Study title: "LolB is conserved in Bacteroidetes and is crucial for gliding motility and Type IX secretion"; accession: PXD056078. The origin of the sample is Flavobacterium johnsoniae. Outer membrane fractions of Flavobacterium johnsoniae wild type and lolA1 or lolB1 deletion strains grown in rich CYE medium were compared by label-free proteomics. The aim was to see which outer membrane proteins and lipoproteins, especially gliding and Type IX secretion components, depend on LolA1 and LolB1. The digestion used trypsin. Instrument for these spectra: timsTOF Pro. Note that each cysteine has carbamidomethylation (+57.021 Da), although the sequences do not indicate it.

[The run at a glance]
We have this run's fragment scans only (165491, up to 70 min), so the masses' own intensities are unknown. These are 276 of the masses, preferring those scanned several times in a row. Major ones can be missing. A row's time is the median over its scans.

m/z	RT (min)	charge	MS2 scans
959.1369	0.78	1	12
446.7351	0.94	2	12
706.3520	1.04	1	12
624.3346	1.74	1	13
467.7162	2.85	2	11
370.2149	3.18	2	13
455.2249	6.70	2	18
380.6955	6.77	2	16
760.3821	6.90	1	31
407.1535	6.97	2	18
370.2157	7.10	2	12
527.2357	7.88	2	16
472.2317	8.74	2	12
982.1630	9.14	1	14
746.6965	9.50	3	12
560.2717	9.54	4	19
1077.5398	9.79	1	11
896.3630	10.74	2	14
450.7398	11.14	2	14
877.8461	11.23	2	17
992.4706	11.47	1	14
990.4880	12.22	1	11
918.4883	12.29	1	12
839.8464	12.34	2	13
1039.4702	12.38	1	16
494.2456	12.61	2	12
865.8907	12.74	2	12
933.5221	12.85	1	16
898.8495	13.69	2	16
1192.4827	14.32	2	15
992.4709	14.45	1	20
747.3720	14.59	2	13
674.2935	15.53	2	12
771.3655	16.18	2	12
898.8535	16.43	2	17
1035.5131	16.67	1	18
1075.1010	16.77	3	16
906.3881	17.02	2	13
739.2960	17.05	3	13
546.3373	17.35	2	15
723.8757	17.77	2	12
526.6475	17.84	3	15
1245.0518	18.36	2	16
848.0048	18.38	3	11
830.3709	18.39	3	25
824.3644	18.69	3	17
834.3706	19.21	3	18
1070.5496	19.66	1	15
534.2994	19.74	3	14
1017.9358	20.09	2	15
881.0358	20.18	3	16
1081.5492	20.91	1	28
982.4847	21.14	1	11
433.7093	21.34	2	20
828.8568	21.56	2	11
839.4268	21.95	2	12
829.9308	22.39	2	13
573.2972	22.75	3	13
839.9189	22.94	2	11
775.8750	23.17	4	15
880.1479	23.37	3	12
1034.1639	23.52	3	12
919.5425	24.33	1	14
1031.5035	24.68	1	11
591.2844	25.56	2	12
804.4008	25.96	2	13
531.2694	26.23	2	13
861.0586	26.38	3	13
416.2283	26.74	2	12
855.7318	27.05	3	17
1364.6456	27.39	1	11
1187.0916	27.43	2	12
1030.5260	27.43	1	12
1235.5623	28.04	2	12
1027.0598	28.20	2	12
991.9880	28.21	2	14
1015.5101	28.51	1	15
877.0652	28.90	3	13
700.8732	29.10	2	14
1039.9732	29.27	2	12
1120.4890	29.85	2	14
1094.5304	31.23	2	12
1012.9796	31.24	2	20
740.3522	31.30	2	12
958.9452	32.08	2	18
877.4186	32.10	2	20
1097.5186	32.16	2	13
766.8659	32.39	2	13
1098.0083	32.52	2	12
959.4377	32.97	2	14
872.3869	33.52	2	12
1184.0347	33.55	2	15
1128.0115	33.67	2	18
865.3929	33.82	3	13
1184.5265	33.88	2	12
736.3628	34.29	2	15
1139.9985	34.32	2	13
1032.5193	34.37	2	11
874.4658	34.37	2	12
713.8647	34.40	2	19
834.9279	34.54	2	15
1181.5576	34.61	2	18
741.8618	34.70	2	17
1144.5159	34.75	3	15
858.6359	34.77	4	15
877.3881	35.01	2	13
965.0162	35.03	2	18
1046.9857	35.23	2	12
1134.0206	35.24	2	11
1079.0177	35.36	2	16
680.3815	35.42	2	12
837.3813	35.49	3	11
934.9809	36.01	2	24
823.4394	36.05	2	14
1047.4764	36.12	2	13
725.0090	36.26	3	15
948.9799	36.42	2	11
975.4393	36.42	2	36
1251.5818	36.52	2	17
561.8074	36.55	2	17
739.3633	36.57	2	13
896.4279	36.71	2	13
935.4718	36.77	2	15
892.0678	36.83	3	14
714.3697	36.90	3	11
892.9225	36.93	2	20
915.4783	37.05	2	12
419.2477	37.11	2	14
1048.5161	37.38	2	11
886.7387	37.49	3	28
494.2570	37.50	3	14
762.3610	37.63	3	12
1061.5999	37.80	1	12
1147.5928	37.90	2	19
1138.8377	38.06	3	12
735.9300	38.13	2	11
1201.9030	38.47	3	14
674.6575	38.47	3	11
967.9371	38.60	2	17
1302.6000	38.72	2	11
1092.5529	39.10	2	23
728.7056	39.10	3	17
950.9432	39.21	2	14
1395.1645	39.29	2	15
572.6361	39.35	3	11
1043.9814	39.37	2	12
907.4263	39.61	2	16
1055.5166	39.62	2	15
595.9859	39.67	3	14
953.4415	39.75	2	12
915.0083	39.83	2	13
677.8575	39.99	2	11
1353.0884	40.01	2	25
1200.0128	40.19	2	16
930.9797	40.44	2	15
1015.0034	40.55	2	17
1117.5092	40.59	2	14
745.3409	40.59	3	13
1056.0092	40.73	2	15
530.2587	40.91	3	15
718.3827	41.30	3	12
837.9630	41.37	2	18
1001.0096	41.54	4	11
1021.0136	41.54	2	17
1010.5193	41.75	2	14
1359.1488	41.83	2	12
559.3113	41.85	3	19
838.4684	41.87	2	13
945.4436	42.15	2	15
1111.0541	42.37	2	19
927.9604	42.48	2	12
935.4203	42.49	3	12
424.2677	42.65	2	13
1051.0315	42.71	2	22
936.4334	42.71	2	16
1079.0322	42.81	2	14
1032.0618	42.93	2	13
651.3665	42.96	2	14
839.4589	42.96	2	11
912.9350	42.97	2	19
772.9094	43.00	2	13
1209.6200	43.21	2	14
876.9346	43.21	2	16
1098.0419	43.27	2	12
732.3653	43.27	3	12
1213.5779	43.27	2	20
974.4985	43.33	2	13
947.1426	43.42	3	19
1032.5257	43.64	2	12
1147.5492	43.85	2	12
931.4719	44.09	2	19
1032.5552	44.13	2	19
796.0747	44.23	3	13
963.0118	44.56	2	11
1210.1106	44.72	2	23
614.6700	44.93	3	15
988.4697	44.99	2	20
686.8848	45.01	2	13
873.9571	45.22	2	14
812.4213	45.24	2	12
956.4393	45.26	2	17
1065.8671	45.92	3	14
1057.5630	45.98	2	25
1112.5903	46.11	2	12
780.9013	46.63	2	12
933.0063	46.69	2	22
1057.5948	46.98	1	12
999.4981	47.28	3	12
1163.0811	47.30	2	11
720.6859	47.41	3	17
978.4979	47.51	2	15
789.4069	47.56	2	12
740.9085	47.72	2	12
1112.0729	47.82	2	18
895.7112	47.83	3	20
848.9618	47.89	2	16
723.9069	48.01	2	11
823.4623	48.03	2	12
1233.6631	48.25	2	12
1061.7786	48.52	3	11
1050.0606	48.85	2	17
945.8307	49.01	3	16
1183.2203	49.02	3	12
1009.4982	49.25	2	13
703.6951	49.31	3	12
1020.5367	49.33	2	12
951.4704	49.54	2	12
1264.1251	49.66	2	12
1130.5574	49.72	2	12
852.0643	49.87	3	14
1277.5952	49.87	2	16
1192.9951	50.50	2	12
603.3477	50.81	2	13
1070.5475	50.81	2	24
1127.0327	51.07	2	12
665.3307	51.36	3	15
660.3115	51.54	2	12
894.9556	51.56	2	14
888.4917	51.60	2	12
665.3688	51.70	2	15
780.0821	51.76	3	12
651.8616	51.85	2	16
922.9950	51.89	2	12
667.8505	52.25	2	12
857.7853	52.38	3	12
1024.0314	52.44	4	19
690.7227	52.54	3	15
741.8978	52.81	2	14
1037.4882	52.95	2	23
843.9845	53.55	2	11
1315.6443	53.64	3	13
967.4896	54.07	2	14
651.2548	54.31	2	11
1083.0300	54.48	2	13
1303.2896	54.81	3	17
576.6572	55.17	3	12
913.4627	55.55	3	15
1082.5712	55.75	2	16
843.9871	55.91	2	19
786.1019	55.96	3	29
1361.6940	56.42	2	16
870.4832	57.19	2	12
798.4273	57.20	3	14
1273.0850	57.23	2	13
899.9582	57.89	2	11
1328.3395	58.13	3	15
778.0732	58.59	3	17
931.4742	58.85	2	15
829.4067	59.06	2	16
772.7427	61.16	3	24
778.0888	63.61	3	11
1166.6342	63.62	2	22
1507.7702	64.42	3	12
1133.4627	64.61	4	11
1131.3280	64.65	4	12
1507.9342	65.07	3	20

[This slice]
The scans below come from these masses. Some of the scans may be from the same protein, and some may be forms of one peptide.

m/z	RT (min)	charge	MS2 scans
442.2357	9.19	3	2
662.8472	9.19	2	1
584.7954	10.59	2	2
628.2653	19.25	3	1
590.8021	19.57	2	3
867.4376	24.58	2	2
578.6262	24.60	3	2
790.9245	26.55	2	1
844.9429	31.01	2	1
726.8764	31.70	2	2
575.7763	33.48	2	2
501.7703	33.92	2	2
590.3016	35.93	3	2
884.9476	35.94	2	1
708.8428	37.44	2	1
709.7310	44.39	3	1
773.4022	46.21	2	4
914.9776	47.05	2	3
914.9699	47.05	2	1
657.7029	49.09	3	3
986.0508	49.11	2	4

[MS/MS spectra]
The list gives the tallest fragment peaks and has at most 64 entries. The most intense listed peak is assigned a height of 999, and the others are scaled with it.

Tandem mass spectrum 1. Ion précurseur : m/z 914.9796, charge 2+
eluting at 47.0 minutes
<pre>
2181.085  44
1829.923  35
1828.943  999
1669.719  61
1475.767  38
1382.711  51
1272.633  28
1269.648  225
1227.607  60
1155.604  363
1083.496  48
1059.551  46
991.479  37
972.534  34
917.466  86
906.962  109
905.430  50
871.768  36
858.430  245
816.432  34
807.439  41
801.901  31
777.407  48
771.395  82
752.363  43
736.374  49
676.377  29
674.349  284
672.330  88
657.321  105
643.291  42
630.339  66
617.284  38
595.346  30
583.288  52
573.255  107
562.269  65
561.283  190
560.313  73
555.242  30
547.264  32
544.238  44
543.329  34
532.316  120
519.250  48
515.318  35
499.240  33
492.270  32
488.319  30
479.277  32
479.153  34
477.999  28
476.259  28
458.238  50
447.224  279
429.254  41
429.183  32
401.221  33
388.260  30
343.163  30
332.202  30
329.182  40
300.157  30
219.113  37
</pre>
Annotation:
458.238 → y4+
573.255 → y5+ +D
672.330 → y6+ +V
1155.604 → y11+
1269.648 → y12+ +N
1382.711 → y13+ +I
219.113 → b2+ +FA
332.202 → b3+ +I
447.224 → b4+ +D
560.313 → b5+ +I
674.349 → b6+ +N
771.395 → b7+ +P
858.430 → b8+ +S
555.242 → y5-H2O+
657.321 → b6-NH3+
532.316 → a5+
1828.943 → precursor+
300.157 → internal AID
343.163 → internal DIN
ID: FAIDINPSISVVDEPGR
Confidence in the match: 0.99

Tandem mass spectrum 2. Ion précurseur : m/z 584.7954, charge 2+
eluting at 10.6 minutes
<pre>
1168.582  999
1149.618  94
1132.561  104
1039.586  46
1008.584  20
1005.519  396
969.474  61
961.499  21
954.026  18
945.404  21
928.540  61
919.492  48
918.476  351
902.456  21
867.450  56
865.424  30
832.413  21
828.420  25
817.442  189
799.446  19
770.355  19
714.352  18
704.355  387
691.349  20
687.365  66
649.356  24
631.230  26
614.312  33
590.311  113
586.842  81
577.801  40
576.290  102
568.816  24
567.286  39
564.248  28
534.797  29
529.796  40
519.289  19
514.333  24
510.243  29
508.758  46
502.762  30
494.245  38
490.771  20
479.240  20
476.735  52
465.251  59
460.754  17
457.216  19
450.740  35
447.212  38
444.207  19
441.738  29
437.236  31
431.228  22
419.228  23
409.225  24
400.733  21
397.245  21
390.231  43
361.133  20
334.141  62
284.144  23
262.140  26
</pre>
Annotation:
262.140 → y2+ +DK
390.231 → y3+ +K
590.311 → y5+ +AE
704.355 → y6+ +N
817.442 → y7+ +I
409.225 → y7++
918.476 → y8+ +T
1005.519 → y9+ +S
799.446 → y7-H2O+
450.740 → y8-H2O++
334.141 → b3-H2O+
576.290 → precursor-NH3++
1168.582 → precursor+
444.207 → internal AEKD
ID: YSTINAEKDK
Confidence in the match: 0.99

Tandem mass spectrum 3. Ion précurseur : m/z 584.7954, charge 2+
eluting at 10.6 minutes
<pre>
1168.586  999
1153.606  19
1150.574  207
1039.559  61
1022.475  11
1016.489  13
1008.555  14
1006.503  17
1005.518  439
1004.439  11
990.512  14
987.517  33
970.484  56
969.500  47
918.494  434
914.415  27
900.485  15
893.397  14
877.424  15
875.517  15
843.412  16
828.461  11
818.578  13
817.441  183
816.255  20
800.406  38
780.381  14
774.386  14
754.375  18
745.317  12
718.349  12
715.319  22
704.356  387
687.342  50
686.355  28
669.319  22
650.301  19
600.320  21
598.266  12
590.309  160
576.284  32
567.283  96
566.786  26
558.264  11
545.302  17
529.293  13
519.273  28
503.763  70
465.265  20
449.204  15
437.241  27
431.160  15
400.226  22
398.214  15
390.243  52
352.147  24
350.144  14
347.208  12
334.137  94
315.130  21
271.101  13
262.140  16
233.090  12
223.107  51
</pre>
The same precursor as scan 2 and at about the same time. The peaks in common include that scan's y2+, y5+, y6+, y7+, y8+ and y9+.
Annotation:
262.140 → y2+ +DK
519.273 → y4+ +EK
590.309 → y5+ +A
704.356 → y6+ +N
817.441 → y7+ +I
918.494 → y8+ +T
1005.518 → y9+ +S
352.147 → b3+ +YST
1022.475 → b9+
686.355 → y6-H2O+
687.342 → y6-NH3+
800.406 → y7-NH3+
400.226 → y7-H2O++
900.485 → y8-H2O+
987.517 → y9-H2O+
233.090 → b2-H2O+
334.137 → b3-H2O+
223.107 → a2+
576.284 → precursor-NH3++
1168.586 → precursor+
315.130 → internal NAE
ID: YSTINAEKDK
Confidence in the match: 0.99

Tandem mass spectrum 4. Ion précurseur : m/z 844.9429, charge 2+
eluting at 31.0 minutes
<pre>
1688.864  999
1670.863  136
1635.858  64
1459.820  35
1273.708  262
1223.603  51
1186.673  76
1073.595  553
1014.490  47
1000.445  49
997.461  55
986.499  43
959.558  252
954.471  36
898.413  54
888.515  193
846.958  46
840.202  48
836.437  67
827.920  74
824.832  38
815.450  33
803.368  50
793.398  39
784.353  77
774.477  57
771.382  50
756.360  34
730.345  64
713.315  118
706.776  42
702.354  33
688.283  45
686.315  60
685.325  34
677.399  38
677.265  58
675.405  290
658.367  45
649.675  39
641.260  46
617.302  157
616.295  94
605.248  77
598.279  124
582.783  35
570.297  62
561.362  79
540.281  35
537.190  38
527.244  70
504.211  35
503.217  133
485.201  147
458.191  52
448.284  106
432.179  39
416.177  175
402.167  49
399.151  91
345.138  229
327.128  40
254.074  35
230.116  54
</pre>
Annotation:
448.284 → y4+
561.362 → y5+ +L
675.405 → y6+ +N
774.477 → y7+ +V
888.515 → y8+ +N
959.558 → y9+ +A
1073.595 → y10+ +N
1186.673 → y11+ +I
1273.708 → y12+ +S
230.116 → b2+ +TQ
345.138 → b3+ +D
416.177 → b4+ +A
503.217 → b5+ +S
616.295 → b6+ +I
730.345 → b7+ +N
1014.490 → b10+ +ANV
658.367 → y6-NH3+
327.128 → b3-H2O+
399.151 → b4-NH3+
485.201 → b5-H2O+
598.279 → b6-H2O+
713.315 → b7-NH3+
784.353 → b8-NH3+
997.461 → b10-NH3+
1223.603 → b12-H2O+
986.499 → a10+
836.437 → precursor-NH3++
ID: TQDASINANVNLTTVK
Confidence in the match: 0.99

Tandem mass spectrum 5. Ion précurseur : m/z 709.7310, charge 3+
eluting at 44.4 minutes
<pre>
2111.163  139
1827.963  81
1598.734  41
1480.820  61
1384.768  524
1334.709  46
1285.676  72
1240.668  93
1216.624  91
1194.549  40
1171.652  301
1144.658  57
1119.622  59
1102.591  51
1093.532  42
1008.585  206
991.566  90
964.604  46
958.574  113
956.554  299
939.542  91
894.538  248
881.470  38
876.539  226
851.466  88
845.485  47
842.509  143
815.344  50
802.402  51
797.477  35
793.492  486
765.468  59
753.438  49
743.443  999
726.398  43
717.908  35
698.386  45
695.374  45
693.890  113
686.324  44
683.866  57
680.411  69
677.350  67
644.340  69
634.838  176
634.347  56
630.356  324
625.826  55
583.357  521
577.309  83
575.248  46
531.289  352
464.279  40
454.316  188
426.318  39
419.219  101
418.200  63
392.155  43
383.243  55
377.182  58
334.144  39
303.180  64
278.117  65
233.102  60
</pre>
Annotation:
303.180 → y2+ +QR
418.200 → y3+ +D
531.289 → y4+ +L
630.356 → y5+ +V
743.443 → y6+ +L
842.509 → y7+ +V
956.554 → y8+ +N
1119.622 → y9+ +Y
1334.709 → y11+ +TN
454.316 → b4+
583.357 → b5+ +E
680.411 → b6+ +P
793.492 → b7+ +L
894.538 → b8+ +T
1008.585 → b9+ +N
1171.652 → b10+ +Y
1285.676 → b11+ +N
1384.768 → b12+ +V
939.542 → y8-NH3+
1102.591 → y9-NH3+
1216.624 → y10-NH3+
876.539 → b8-H2O+
991.566 → b9-NH3+
634.347 → b11-H2O++
634.838 → b11-NH3++
683.866 → b12-H2O++
1480.820 → b13-NH3+
426.318 → a4+
377.182 → internal YNV
392.155 → internal NYN
ID: RVVVEPLTNYNVLVLDQR
Confidence in the match: 0.99

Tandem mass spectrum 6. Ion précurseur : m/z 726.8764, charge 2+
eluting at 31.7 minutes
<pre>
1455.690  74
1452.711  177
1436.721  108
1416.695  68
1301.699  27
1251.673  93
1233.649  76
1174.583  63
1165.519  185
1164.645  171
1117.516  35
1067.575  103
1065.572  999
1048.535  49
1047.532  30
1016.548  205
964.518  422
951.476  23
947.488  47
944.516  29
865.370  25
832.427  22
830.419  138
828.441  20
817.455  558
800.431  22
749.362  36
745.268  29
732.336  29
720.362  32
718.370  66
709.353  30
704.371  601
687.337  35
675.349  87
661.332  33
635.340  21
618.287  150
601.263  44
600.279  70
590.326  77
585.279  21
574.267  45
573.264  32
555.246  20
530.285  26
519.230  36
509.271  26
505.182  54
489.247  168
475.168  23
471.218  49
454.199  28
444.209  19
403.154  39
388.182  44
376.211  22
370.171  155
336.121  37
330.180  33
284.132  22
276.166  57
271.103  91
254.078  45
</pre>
Annotation:
276.166 → y2+ +TR
590.326 → y5+ +TNV
704.371 → y6+ +N
817.455 → y7+ +I
964.518 → y8+ +F
1065.572 → y9+ +T
1164.645 → y10+ +V
1251.673 → y11+ +S
388.182 → b4+
687.337 → y6-NH3+
800.431 → y7-NH3+
947.488 → y8-NH3+
1048.535 → y9-NH3+
1233.649 → y11-H2O+
271.103 → b3-H2O+
370.171 → b4-H2O+
471.218 → b5-H2O+
618.287 → b6-H2O+
718.370 → precursor-NH3++
ID: NSSVTFINTNVTR
Confidence in the match: 0.99

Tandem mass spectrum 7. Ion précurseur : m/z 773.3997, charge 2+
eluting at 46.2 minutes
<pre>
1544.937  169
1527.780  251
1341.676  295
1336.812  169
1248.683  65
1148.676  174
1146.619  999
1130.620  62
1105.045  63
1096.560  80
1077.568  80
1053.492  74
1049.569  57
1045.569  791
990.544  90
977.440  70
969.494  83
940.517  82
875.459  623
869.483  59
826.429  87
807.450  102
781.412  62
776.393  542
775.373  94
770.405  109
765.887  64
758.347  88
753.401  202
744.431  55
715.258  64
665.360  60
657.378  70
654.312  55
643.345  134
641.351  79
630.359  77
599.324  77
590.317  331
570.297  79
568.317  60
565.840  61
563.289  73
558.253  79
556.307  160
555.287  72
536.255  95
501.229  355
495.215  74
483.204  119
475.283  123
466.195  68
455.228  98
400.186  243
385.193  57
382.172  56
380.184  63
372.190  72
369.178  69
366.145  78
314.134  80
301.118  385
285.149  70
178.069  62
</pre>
Annotation:
475.283 → y4+
590.317 → y5+ +D
776.393 → y6+ +W
875.459 → y7+ +V
1045.569 → y9+ +GL
1146.619 → y10+ +T
301.118 → b3+ +DAN
400.186 → b4+ +V
501.229 → b5+ +T
558.253 → b6+ +G
770.405 → b8+ +LV
382.172 → b4-H2O+
654.312 → b7-NH3+
1053.492 → b10-H2O+
372.190 → a4+
ID: DANVTGLVWDLNTK
Confidence in the match: 0.99

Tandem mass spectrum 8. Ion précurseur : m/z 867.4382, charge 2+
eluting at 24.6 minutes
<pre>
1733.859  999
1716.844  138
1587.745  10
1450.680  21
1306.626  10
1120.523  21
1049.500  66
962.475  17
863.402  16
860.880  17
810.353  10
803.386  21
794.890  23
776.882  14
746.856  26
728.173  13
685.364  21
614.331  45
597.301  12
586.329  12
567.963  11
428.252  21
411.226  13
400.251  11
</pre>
Annotation:
863.402 → y7+
962.475 → y8+ +V
1049.500 → y9+ +S
1120.523 → y10+ +A
1306.626 → y11+ +W
746.856 → y13++ +DA
803.386 → y14++ +I
428.252 → b4+
614.331 → b5+ +W
685.364 → b6+ +A
1450.680 → b13+
1587.745 → b14+ +H
411.226 → b4-NH3+
597.301 → b5-NH3+
1733.859 → precursor+
ID: KIDAWASVSTNYNHK
Confidence in the match: 0.99

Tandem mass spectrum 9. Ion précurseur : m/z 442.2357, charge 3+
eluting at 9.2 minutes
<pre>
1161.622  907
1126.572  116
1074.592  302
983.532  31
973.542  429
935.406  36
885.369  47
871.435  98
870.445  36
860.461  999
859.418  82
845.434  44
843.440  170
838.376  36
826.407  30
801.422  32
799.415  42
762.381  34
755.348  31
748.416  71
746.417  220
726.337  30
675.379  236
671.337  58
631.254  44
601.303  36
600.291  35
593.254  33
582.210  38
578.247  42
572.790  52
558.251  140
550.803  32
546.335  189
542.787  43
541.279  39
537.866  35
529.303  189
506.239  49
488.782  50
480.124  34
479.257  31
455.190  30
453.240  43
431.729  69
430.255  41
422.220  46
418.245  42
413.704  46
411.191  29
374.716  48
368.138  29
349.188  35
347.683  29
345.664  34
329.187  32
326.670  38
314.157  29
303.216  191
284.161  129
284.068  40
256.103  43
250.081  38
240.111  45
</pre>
Relative to scan 2, this peptide measures about 156.11 Da heavier. Shifted by that mass: scan 2's y2+ to 418.245 (y3+ here), y3+ to 546.335 (y4+ here), y5+ to 746.417 (y6+ here), y6+ to 860.461 (y7+ here), y7+ to 973.542 (y8+ here).
Annotation:
303.216 → y2+ +KR
418.245 → y3+ +D
546.335 → y4+ +K
675.379 → y5+ +E
746.417 → y6+ +A
860.461 → y7+ +N
973.542 → y8+ +I
1074.592 → y9+ +T
1161.622 → y10+ +S
529.303 → y4-NH3+
329.187 → y5-H2O++
843.440 → y7-NH3+
422.220 → y7-NH3++
ID: YSTINAEKDKR
Confidence in the match: 0.99

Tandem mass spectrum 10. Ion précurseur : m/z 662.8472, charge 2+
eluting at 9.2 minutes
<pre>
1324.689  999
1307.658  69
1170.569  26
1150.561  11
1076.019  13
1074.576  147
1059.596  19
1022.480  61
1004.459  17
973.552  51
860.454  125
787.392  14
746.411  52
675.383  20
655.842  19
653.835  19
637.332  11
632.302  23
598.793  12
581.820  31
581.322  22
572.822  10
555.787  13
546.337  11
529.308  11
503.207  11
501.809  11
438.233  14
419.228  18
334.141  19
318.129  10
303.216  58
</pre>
The same neutral mass as scan 9, at another charge and at about the same time. Recurring here: scan 9's y2+, y4+, y5+, y6+, y7+, y8+ and y9+.
Annotation:
303.216 → y2+ +KR
546.337 → y4+ +KD
675.383 → y5+ +E
746.411 → y6+ +A
860.454 → y7+ +N
973.552 → y8+ +I
1074.576 → y9+ +T
581.322 → y10++ +S
1022.480 → b9+
1150.561 → b10+ +K
529.308 → y4-NH3+
334.141 → b3-H2O+
632.302 → b6-H2O+
1004.459 → b9-H2O+
653.835 → precursor-H2O++
1324.689 → precursor+
581.820 → y10++ iso1
ID: YSTINAEKDKR
Confidence in the match: 0.99

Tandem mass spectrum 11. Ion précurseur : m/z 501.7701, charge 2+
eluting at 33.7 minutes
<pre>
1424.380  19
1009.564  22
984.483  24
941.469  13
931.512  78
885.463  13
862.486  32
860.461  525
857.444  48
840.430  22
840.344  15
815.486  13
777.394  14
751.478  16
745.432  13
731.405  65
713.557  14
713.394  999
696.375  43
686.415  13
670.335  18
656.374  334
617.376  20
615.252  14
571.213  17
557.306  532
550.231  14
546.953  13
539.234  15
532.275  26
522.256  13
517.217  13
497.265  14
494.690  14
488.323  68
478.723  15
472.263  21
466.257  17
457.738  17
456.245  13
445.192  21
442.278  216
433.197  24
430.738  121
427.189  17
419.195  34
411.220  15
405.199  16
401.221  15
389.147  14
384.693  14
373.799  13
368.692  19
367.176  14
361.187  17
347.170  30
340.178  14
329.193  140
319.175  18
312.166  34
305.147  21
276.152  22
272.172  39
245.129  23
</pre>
Annotation:
272.172 → y2+ +PR
329.193 → y3+ +G
442.278 → y4+ +I
557.306 → y5+ +D
656.374 → y6+ +V
713.394 → y7+ +G
860.461 → y8+ +F
430.738 → y8++
931.512 → y9+ +A
466.257 → y9++
347.170 → b4+
312.166 → y3-NH3+
696.375 → y7-NH3+
457.738 → y9-NH3++
319.175 → a4+
419.195 → internal FGVD
ID: AAFGVDIGPR
Confidence in the match: 0.99

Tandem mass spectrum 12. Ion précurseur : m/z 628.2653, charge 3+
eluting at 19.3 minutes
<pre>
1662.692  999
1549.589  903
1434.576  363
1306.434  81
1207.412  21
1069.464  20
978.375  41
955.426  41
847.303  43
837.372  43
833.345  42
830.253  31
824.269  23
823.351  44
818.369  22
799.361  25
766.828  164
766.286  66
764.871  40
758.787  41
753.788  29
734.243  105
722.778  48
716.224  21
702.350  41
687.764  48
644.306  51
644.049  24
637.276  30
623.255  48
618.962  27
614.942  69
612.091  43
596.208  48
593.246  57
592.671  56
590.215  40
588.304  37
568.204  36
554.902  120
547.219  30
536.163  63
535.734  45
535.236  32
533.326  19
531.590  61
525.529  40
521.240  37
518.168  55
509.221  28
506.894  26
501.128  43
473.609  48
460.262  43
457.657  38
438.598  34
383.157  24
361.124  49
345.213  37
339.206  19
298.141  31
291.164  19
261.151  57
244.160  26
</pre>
Annotation:
345.213 → y3+ +TPK
588.304 → y5+ +EN
702.350 → y6+ +N
1069.464 → y9+ +DHD
535.236 → y9++
1434.576 → y12+ +SYD
1549.589 → y13+ +D
1662.692 → y14+ +I
554.902 → y14+++
799.361 → y7-H2O+
766.286 → y13-H2O++
823.351 → y14-NH3++
ID: GYIDSYDDHDNENTPK
Confidence in the match: 0.90

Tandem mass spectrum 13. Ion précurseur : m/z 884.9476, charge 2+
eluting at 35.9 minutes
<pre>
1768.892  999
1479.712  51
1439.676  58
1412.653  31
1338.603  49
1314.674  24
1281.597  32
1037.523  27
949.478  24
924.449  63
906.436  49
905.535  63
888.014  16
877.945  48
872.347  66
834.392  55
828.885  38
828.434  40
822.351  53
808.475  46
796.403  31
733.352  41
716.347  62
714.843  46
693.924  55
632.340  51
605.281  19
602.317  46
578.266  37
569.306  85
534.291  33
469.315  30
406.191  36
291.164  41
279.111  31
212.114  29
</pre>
Annotation:
291.164 → y3+ +SGK
406.191 → y4+ +D
534.291 → y5+ +K
924.449 → y8+ +EFN
1037.523 → y9+ +I
714.843 → y12++ +NNY
569.306 → b5+
906.436 → y8-H2O+
828.434 → b7-NH3+
1768.892 → precursor+
ID: INLNNYIEFNKDSGK
Confidence in the match: 0.99

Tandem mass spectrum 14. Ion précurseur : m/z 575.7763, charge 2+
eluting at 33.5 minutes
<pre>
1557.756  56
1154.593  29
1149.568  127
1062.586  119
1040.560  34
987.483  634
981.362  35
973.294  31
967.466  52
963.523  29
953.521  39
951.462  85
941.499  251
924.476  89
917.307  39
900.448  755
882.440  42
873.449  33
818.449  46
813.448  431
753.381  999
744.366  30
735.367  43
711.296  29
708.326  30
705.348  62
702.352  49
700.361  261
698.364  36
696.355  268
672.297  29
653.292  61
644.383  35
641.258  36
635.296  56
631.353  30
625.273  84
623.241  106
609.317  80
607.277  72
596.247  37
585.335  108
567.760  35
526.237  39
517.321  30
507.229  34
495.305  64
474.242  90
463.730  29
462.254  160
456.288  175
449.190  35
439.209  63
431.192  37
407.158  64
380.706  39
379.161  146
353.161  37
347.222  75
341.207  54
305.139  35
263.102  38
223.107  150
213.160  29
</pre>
Annotation:
347.222 → y3+ +VTK
609.317 → y5+ +DF
696.355 → y6+ +S
753.381 → y7+ +G
900.448 → y8+ +F
987.483 → y9+ +S
735.367 → y7-H2O+
882.440 → y8-H2O+
223.107 → a2+
263.102 → internal DF
379.161 → internal SFGS
407.158 → internal FGSD
ID: YSFGSDFVTK
Confidence in the match: 0.98

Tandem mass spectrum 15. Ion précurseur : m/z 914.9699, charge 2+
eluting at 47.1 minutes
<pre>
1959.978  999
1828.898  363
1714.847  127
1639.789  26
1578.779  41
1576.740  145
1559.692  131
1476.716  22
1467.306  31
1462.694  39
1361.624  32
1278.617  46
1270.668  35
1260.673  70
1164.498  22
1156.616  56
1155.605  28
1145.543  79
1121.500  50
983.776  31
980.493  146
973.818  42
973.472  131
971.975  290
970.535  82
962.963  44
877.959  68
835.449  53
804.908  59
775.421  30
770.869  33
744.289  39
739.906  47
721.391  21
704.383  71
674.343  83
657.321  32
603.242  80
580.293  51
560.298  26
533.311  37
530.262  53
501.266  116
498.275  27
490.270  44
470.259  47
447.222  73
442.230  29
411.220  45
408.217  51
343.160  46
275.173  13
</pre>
Same precursor as scan 1 and at about the same time. Recurring here: that scan's b4+, b6+ and y11+.
Annotation:
1155.605 → y11+
447.222 → b4+
560.298 → b5+ +I
674.343 → b6+ +N
657.321 → b6-NH3+
ID: FAIDINPSISVVDEPGR
Confidence in the match: 0.60

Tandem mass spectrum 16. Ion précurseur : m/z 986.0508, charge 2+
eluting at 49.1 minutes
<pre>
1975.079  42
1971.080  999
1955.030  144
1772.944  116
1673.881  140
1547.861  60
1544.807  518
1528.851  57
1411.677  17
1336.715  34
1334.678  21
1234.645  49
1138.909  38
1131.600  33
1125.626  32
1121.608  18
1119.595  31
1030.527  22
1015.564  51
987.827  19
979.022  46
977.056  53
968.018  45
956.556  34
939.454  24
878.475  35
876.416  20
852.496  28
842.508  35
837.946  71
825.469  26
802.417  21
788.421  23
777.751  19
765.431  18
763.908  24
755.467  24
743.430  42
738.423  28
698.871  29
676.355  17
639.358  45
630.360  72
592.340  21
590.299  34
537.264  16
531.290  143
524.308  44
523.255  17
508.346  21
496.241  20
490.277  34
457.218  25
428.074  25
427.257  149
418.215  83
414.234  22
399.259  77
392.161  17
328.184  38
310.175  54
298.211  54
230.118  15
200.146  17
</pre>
Against scan 5, the neutral mass is about 156.08 Da lighter. The peaks in common include that scan's y4+, y5+, y6+, y7+ and y8+. Shifted by that mass: scan 5's b9+ to 852.496 (b8+ here), b10+ to 1015.564 (b9+ here).
Annotation:
531.290 → y4+
630.360 → y5+ +V
743.430 → y6+ +L
842.508 → y7+ +V
956.556 → y8+ +N
1119.595 → y9+ +Y
1673.881 → y14+
1772.944 → y15+ +V
298.211 → b3+ +VVV
427.257 → b4+ +E
524.308 → b5+ +P
852.496 → b8+ +LTN
1015.564 → b9+ +Y
825.469 → y7-NH3+
763.908 → y13-H2O++
878.475 → y15-NH3++
399.259 → a4+
977.056 → precursor-H2O++
1971.080 → precursor+
310.175 → internal VVE-H2O
328.184 → internal VVE
ID: VVVEPLTNYNVLVLDQR
Confidence in the match: 0.99

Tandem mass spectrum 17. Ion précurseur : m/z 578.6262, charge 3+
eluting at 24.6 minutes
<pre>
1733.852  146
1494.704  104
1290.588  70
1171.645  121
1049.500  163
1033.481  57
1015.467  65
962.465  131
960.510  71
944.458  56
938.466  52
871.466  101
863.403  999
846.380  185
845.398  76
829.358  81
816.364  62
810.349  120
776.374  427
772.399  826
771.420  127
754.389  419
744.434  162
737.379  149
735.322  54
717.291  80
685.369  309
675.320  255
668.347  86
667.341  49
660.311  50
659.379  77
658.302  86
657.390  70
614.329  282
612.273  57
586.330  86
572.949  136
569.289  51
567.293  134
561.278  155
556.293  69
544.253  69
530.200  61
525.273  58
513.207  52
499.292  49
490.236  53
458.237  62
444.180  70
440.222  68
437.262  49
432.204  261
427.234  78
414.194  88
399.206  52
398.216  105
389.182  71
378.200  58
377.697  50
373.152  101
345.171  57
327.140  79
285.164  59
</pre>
The same neutral mass as scan 8, at another charge and at about the same time. Recurring here: scan 8's b5+, b6+, y7+, y8+ and y9+.
Annotation:
398.216 → y3+ +NHK
561.278 → y4+ +Y
675.320 → y5+ +N
776.374 → y6+ +T
863.403 → y7+ +S
432.204 → y7++
962.465 → y8+ +V
1049.500 → y9+ +S
614.329 → b5+
685.369 → b6+ +A
772.399 → b7+ +S
871.466 → b8+ +V
544.253 → y4-NH3+
845.398 → y7-H2O+
846.380 → y7-NH3+
944.458 → y8-H2O+
668.347 → b6-NH3+
754.389 → b7-H2O+
377.697 → b7-H2O++
427.234 → b8-H2O++
660.311 → b12-NH3++
572.949 → precursor-NH3+++
1733.852 → precursor+
373.152 → internal DAW
ID: KIDAWASVSTNYNHK
Confidence in the match: 0.99

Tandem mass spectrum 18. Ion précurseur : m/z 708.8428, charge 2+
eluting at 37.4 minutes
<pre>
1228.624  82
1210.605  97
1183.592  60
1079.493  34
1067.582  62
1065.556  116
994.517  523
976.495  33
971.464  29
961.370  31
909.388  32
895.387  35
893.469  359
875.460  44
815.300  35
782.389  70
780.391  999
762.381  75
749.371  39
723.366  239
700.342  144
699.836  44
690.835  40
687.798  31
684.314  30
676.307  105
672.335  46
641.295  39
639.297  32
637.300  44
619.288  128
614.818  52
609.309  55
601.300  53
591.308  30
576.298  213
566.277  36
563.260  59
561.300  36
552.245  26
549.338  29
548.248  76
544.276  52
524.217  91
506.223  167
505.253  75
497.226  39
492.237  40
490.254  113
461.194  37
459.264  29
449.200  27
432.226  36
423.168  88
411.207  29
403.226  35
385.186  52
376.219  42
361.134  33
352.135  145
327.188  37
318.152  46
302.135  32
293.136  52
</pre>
Annotation:
376.219 → y4+
505.253 → y5+ +E
576.298 → y6+ +A
723.366 → y7+ +F
780.391 → y8+ +G
893.469 → y9+ +L
994.517 → y10+ +T
1065.556 → y11+ +A
1228.624 → y12+ +Y
614.818 → y12++
352.135 → b3+ +GMY
423.168 → b4+ +A
524.217 → b5+ +T
637.300 → b6+ +L
762.381 → y8-H2O+
875.460 → y9-H2O+
976.495 → y10-H2O+
1210.605 → y12-H2O+
619.288 → b6-H2O+
676.307 → b7-H2O+
609.309 → a6+
699.836 → precursor-H2O++
302.135 → internal AET
449.200 → internal FAET
ID: GMYATLGFAETAGK
Confidence in the match: 0.99

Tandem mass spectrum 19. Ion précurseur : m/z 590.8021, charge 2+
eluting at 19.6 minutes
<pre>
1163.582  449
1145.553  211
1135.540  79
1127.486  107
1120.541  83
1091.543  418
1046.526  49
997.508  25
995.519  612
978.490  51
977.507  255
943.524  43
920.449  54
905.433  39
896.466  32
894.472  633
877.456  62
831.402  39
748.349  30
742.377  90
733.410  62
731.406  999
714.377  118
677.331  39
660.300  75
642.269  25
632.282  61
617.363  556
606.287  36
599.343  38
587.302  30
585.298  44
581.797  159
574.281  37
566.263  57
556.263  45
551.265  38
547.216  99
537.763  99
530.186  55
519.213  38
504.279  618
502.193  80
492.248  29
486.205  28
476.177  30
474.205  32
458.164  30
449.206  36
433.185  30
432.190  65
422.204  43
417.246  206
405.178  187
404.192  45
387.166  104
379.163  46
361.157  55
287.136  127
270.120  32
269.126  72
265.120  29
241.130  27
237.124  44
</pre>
Annotation:
417.246 → y4+
504.279 → y5+ +S
617.363 → y6+ +L
731.406 → y7+ +N
894.472 → y8+ +Y
995.519 → y9+ +T
287.136 → b3+ +ANT
677.331 → b6+ +YNL
714.377 → y7-NH3+
977.507 → y9-H2O+
978.490 → y9-NH3+
1091.543 → y10-H2O+
269.126 → b3-H2O+
432.190 → b4-H2O+
547.216 → b5-NH3+
660.300 → b6-NH3+
581.797 → precursor-H2O++
237.124 → internal TY-CO
265.120 → internal TY
379.163 → internal NTY
492.248 → internal TYNL
ID: ANTYNLSGNVK
Confidence in the match: 0.99

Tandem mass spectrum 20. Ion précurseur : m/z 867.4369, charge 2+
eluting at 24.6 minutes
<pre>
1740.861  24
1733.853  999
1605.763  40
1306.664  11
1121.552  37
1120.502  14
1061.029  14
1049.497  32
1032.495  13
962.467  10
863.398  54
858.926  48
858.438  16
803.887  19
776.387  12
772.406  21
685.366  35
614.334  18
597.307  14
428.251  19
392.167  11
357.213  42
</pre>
Same neutral mass as scan 17, at another charge and at about the same time. Recurring here: scan 17's b5+, b6+, b7+, y7+, y8+ and y9+.
Annotation:
863.398 → y7+
962.467 → y8+ +V
1049.497 → y9+ +S
1605.763 → y14+
357.213 → b3+ +KID
428.251 → b4+ +A
614.334 → b5+ +W
685.366 → b6+ +A
772.406 → b7+ +S
597.307 → b5-NH3+
858.438 → precursor-H2O++
858.926 → precursor-NH3++
1733.853 → precursor+
ID: KIDAWASVSTNYNHK
Confidence in the match: 0.99

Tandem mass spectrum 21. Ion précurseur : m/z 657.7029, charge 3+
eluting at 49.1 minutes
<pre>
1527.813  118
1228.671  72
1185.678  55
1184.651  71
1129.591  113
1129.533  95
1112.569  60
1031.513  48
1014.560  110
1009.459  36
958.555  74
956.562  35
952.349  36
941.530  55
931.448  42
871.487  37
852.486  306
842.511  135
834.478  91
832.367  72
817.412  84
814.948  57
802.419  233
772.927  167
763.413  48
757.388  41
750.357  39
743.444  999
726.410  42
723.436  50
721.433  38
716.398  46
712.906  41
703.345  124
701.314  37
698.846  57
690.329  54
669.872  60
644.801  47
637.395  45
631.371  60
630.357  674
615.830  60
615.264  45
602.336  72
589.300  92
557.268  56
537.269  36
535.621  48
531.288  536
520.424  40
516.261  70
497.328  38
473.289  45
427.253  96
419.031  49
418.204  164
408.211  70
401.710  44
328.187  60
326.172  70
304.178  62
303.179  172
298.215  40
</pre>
The same neutral mass as scan 16, at another charge and at about the same time. Recurring here: that scan's b3+, b4+, b8+, y4+, y5+, y6+, y7+ and y8+.
Annotation:
303.179 → y2+ +QR
418.204 → y3+ +D
531.288 → y4+ +L
630.357 → y5+ +V
743.444 → y6+ +L
842.511 → y7+ +V
956.562 → y8+ +N
772.927 → y13++
298.215 → b3+ +VVV
427.253 → b4+ +E
637.395 → b6+ +PL
852.486 → b8+ +TN
1129.591 → b10+ +YN
1228.671 → b11+ +V
726.410 → y6-NH3+
1527.813 → y13-NH3+
834.478 → b8-H2O+
1112.569 → b10-NH3+
326.172 → internal VEP
328.187 → internal VVE
589.300 → internal PLTNY
703.345 → internal PLTNYN
ID: VVVEPLTNYNVLVLDQR
Confidence in the match: 0.99

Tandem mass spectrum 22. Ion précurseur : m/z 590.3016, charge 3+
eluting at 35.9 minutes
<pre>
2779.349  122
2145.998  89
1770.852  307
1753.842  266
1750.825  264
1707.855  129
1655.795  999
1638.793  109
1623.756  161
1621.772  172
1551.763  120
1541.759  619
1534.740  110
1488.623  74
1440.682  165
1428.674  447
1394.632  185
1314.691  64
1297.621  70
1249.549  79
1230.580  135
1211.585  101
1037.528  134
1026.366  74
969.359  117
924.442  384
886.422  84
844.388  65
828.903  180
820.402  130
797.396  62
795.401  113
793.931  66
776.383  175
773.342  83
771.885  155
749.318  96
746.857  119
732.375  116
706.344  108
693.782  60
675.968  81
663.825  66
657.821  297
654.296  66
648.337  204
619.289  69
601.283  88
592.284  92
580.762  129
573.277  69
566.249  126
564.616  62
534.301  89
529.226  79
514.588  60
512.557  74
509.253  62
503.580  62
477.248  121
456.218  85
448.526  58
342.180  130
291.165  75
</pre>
Same neutral mass as scan 13, at another charge and at about the same time. The peaks in common include that scan's y3+, y8+ and y9+.
Annotation:
291.165 → y3+ +SGK
648.337 → y6+ +NKD
795.401 → y7+ +F
924.442 → y8+ +E
1037.528 → y9+ +I
657.821 → y11++ +NY
1428.674 → y12+ +N
1541.759 → y13+ +L
514.588 → y13+++
1655.795 → y14+ +N
732.375 → b6+
592.284 → y10-NH3++
342.180 → internal NLN
456.218 → internal NLNN
ID: INLNNYIEFNKDSGK
Confidence in the match: 0.99

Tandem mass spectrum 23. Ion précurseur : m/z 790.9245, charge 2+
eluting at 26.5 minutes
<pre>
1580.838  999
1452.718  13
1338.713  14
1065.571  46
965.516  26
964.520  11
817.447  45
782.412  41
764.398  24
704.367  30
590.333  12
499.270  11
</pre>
Compared with scan 6, this peptide measures about 128.10 Da heavier. Shared peaks include scan 6's y5+, y6+, y7+, y8+ and y9+.
Annotation:
590.333 → y5+
704.367 → y6+ +N
817.447 → y7+ +I
964.520 → y8+ +F
1065.571 → y9+ +T
1338.713 → y12+ +SSV
1452.718 → y13+ +N
764.398 → b7+
782.412 → precursor-NH3++
1580.838 → precursor+
ID: KNSSVTFINTNVTR
Confidence in the match: 0.99

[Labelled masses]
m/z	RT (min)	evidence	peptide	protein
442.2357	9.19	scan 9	YSTINAEKDKR	Uncharacterized protein (A5FJ27)
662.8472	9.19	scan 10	YSTINAEKDKR	Uncharacterized protein (A5FJ27)
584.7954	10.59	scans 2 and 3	YSTINAEKDK	Uncharacterized protein (A5FJ27)
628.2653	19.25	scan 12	GYIDSYDDHDNENTPK	Uncharacterized protein (A5FJ27)
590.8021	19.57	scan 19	ANTYNLSGNVK	Uncharacterized protein (A5FJ27)
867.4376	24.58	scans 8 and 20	KIDAWASVSTNYNHK	Uncharacterized protein (A5FJ27)
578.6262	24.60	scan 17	KIDAWASVSTNYNHK	Uncharacterized protein (A5FJ27)
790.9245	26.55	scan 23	KNSSVTFINTNVTR	Uncharacterized protein (A5FJ27)
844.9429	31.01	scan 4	TQDASINANVNLTTVK	Uncharacterized protein (A5FJ27)
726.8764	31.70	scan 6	NSSVTFINTNVTR	Uncharacterized protein (A5FJ27)
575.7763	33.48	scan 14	YSFGSDFVTK	Uncharacterized protein (A5FJ27)
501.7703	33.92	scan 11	AAFGVDIGPR	Uncharacterized protein (A5FJ27)
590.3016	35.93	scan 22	INLNNYIEFNKDSGK	Uncharacterized protein (A5FJ27)
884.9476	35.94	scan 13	INLNNYIEFNKDSGK	Uncharacterized protein (A5FJ27)
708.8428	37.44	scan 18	GMYATLGFAETAGK	Uncharacterized protein (A5FJ27)
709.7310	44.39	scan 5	RVVVEPLTNYNVLVLDQR	Uncharacterized protein (A5FJ27)
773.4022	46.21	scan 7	DANVTGLVWDLNTK	Uncharacterized protein (A5FJ27)
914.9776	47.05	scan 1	FAIDINPSISVVDEPGR	Uncharacterized protein (A5FJ27)
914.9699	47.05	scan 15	FAIDINPSISVVDEPGR (uncertain)	Uncharacterized protein (A5FJ27), if the peptide is right
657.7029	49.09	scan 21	VVVEPLTNYNVLVLDQR	Uncharacterized protein (A5FJ27)
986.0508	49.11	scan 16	VVVEPLTNYNVLVLDQR	Uncharacterized protein (A5FJ27)

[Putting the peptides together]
- Scans 1, 2, 3, 4, 5, 6, 7, 8, 9, 10, 11, 12, 13, 14, 16, 17, 18, 19, 20, 21, 22 and 23: 16 peptides of Uncharacterized protein (Fjoh_1765, A5FJ27). These scans cover residues 385-402, 405-418, 424-473, 476-485, 523-553, 586-627 and 650-665 of its 808 residues. Scan 15 may belong here too.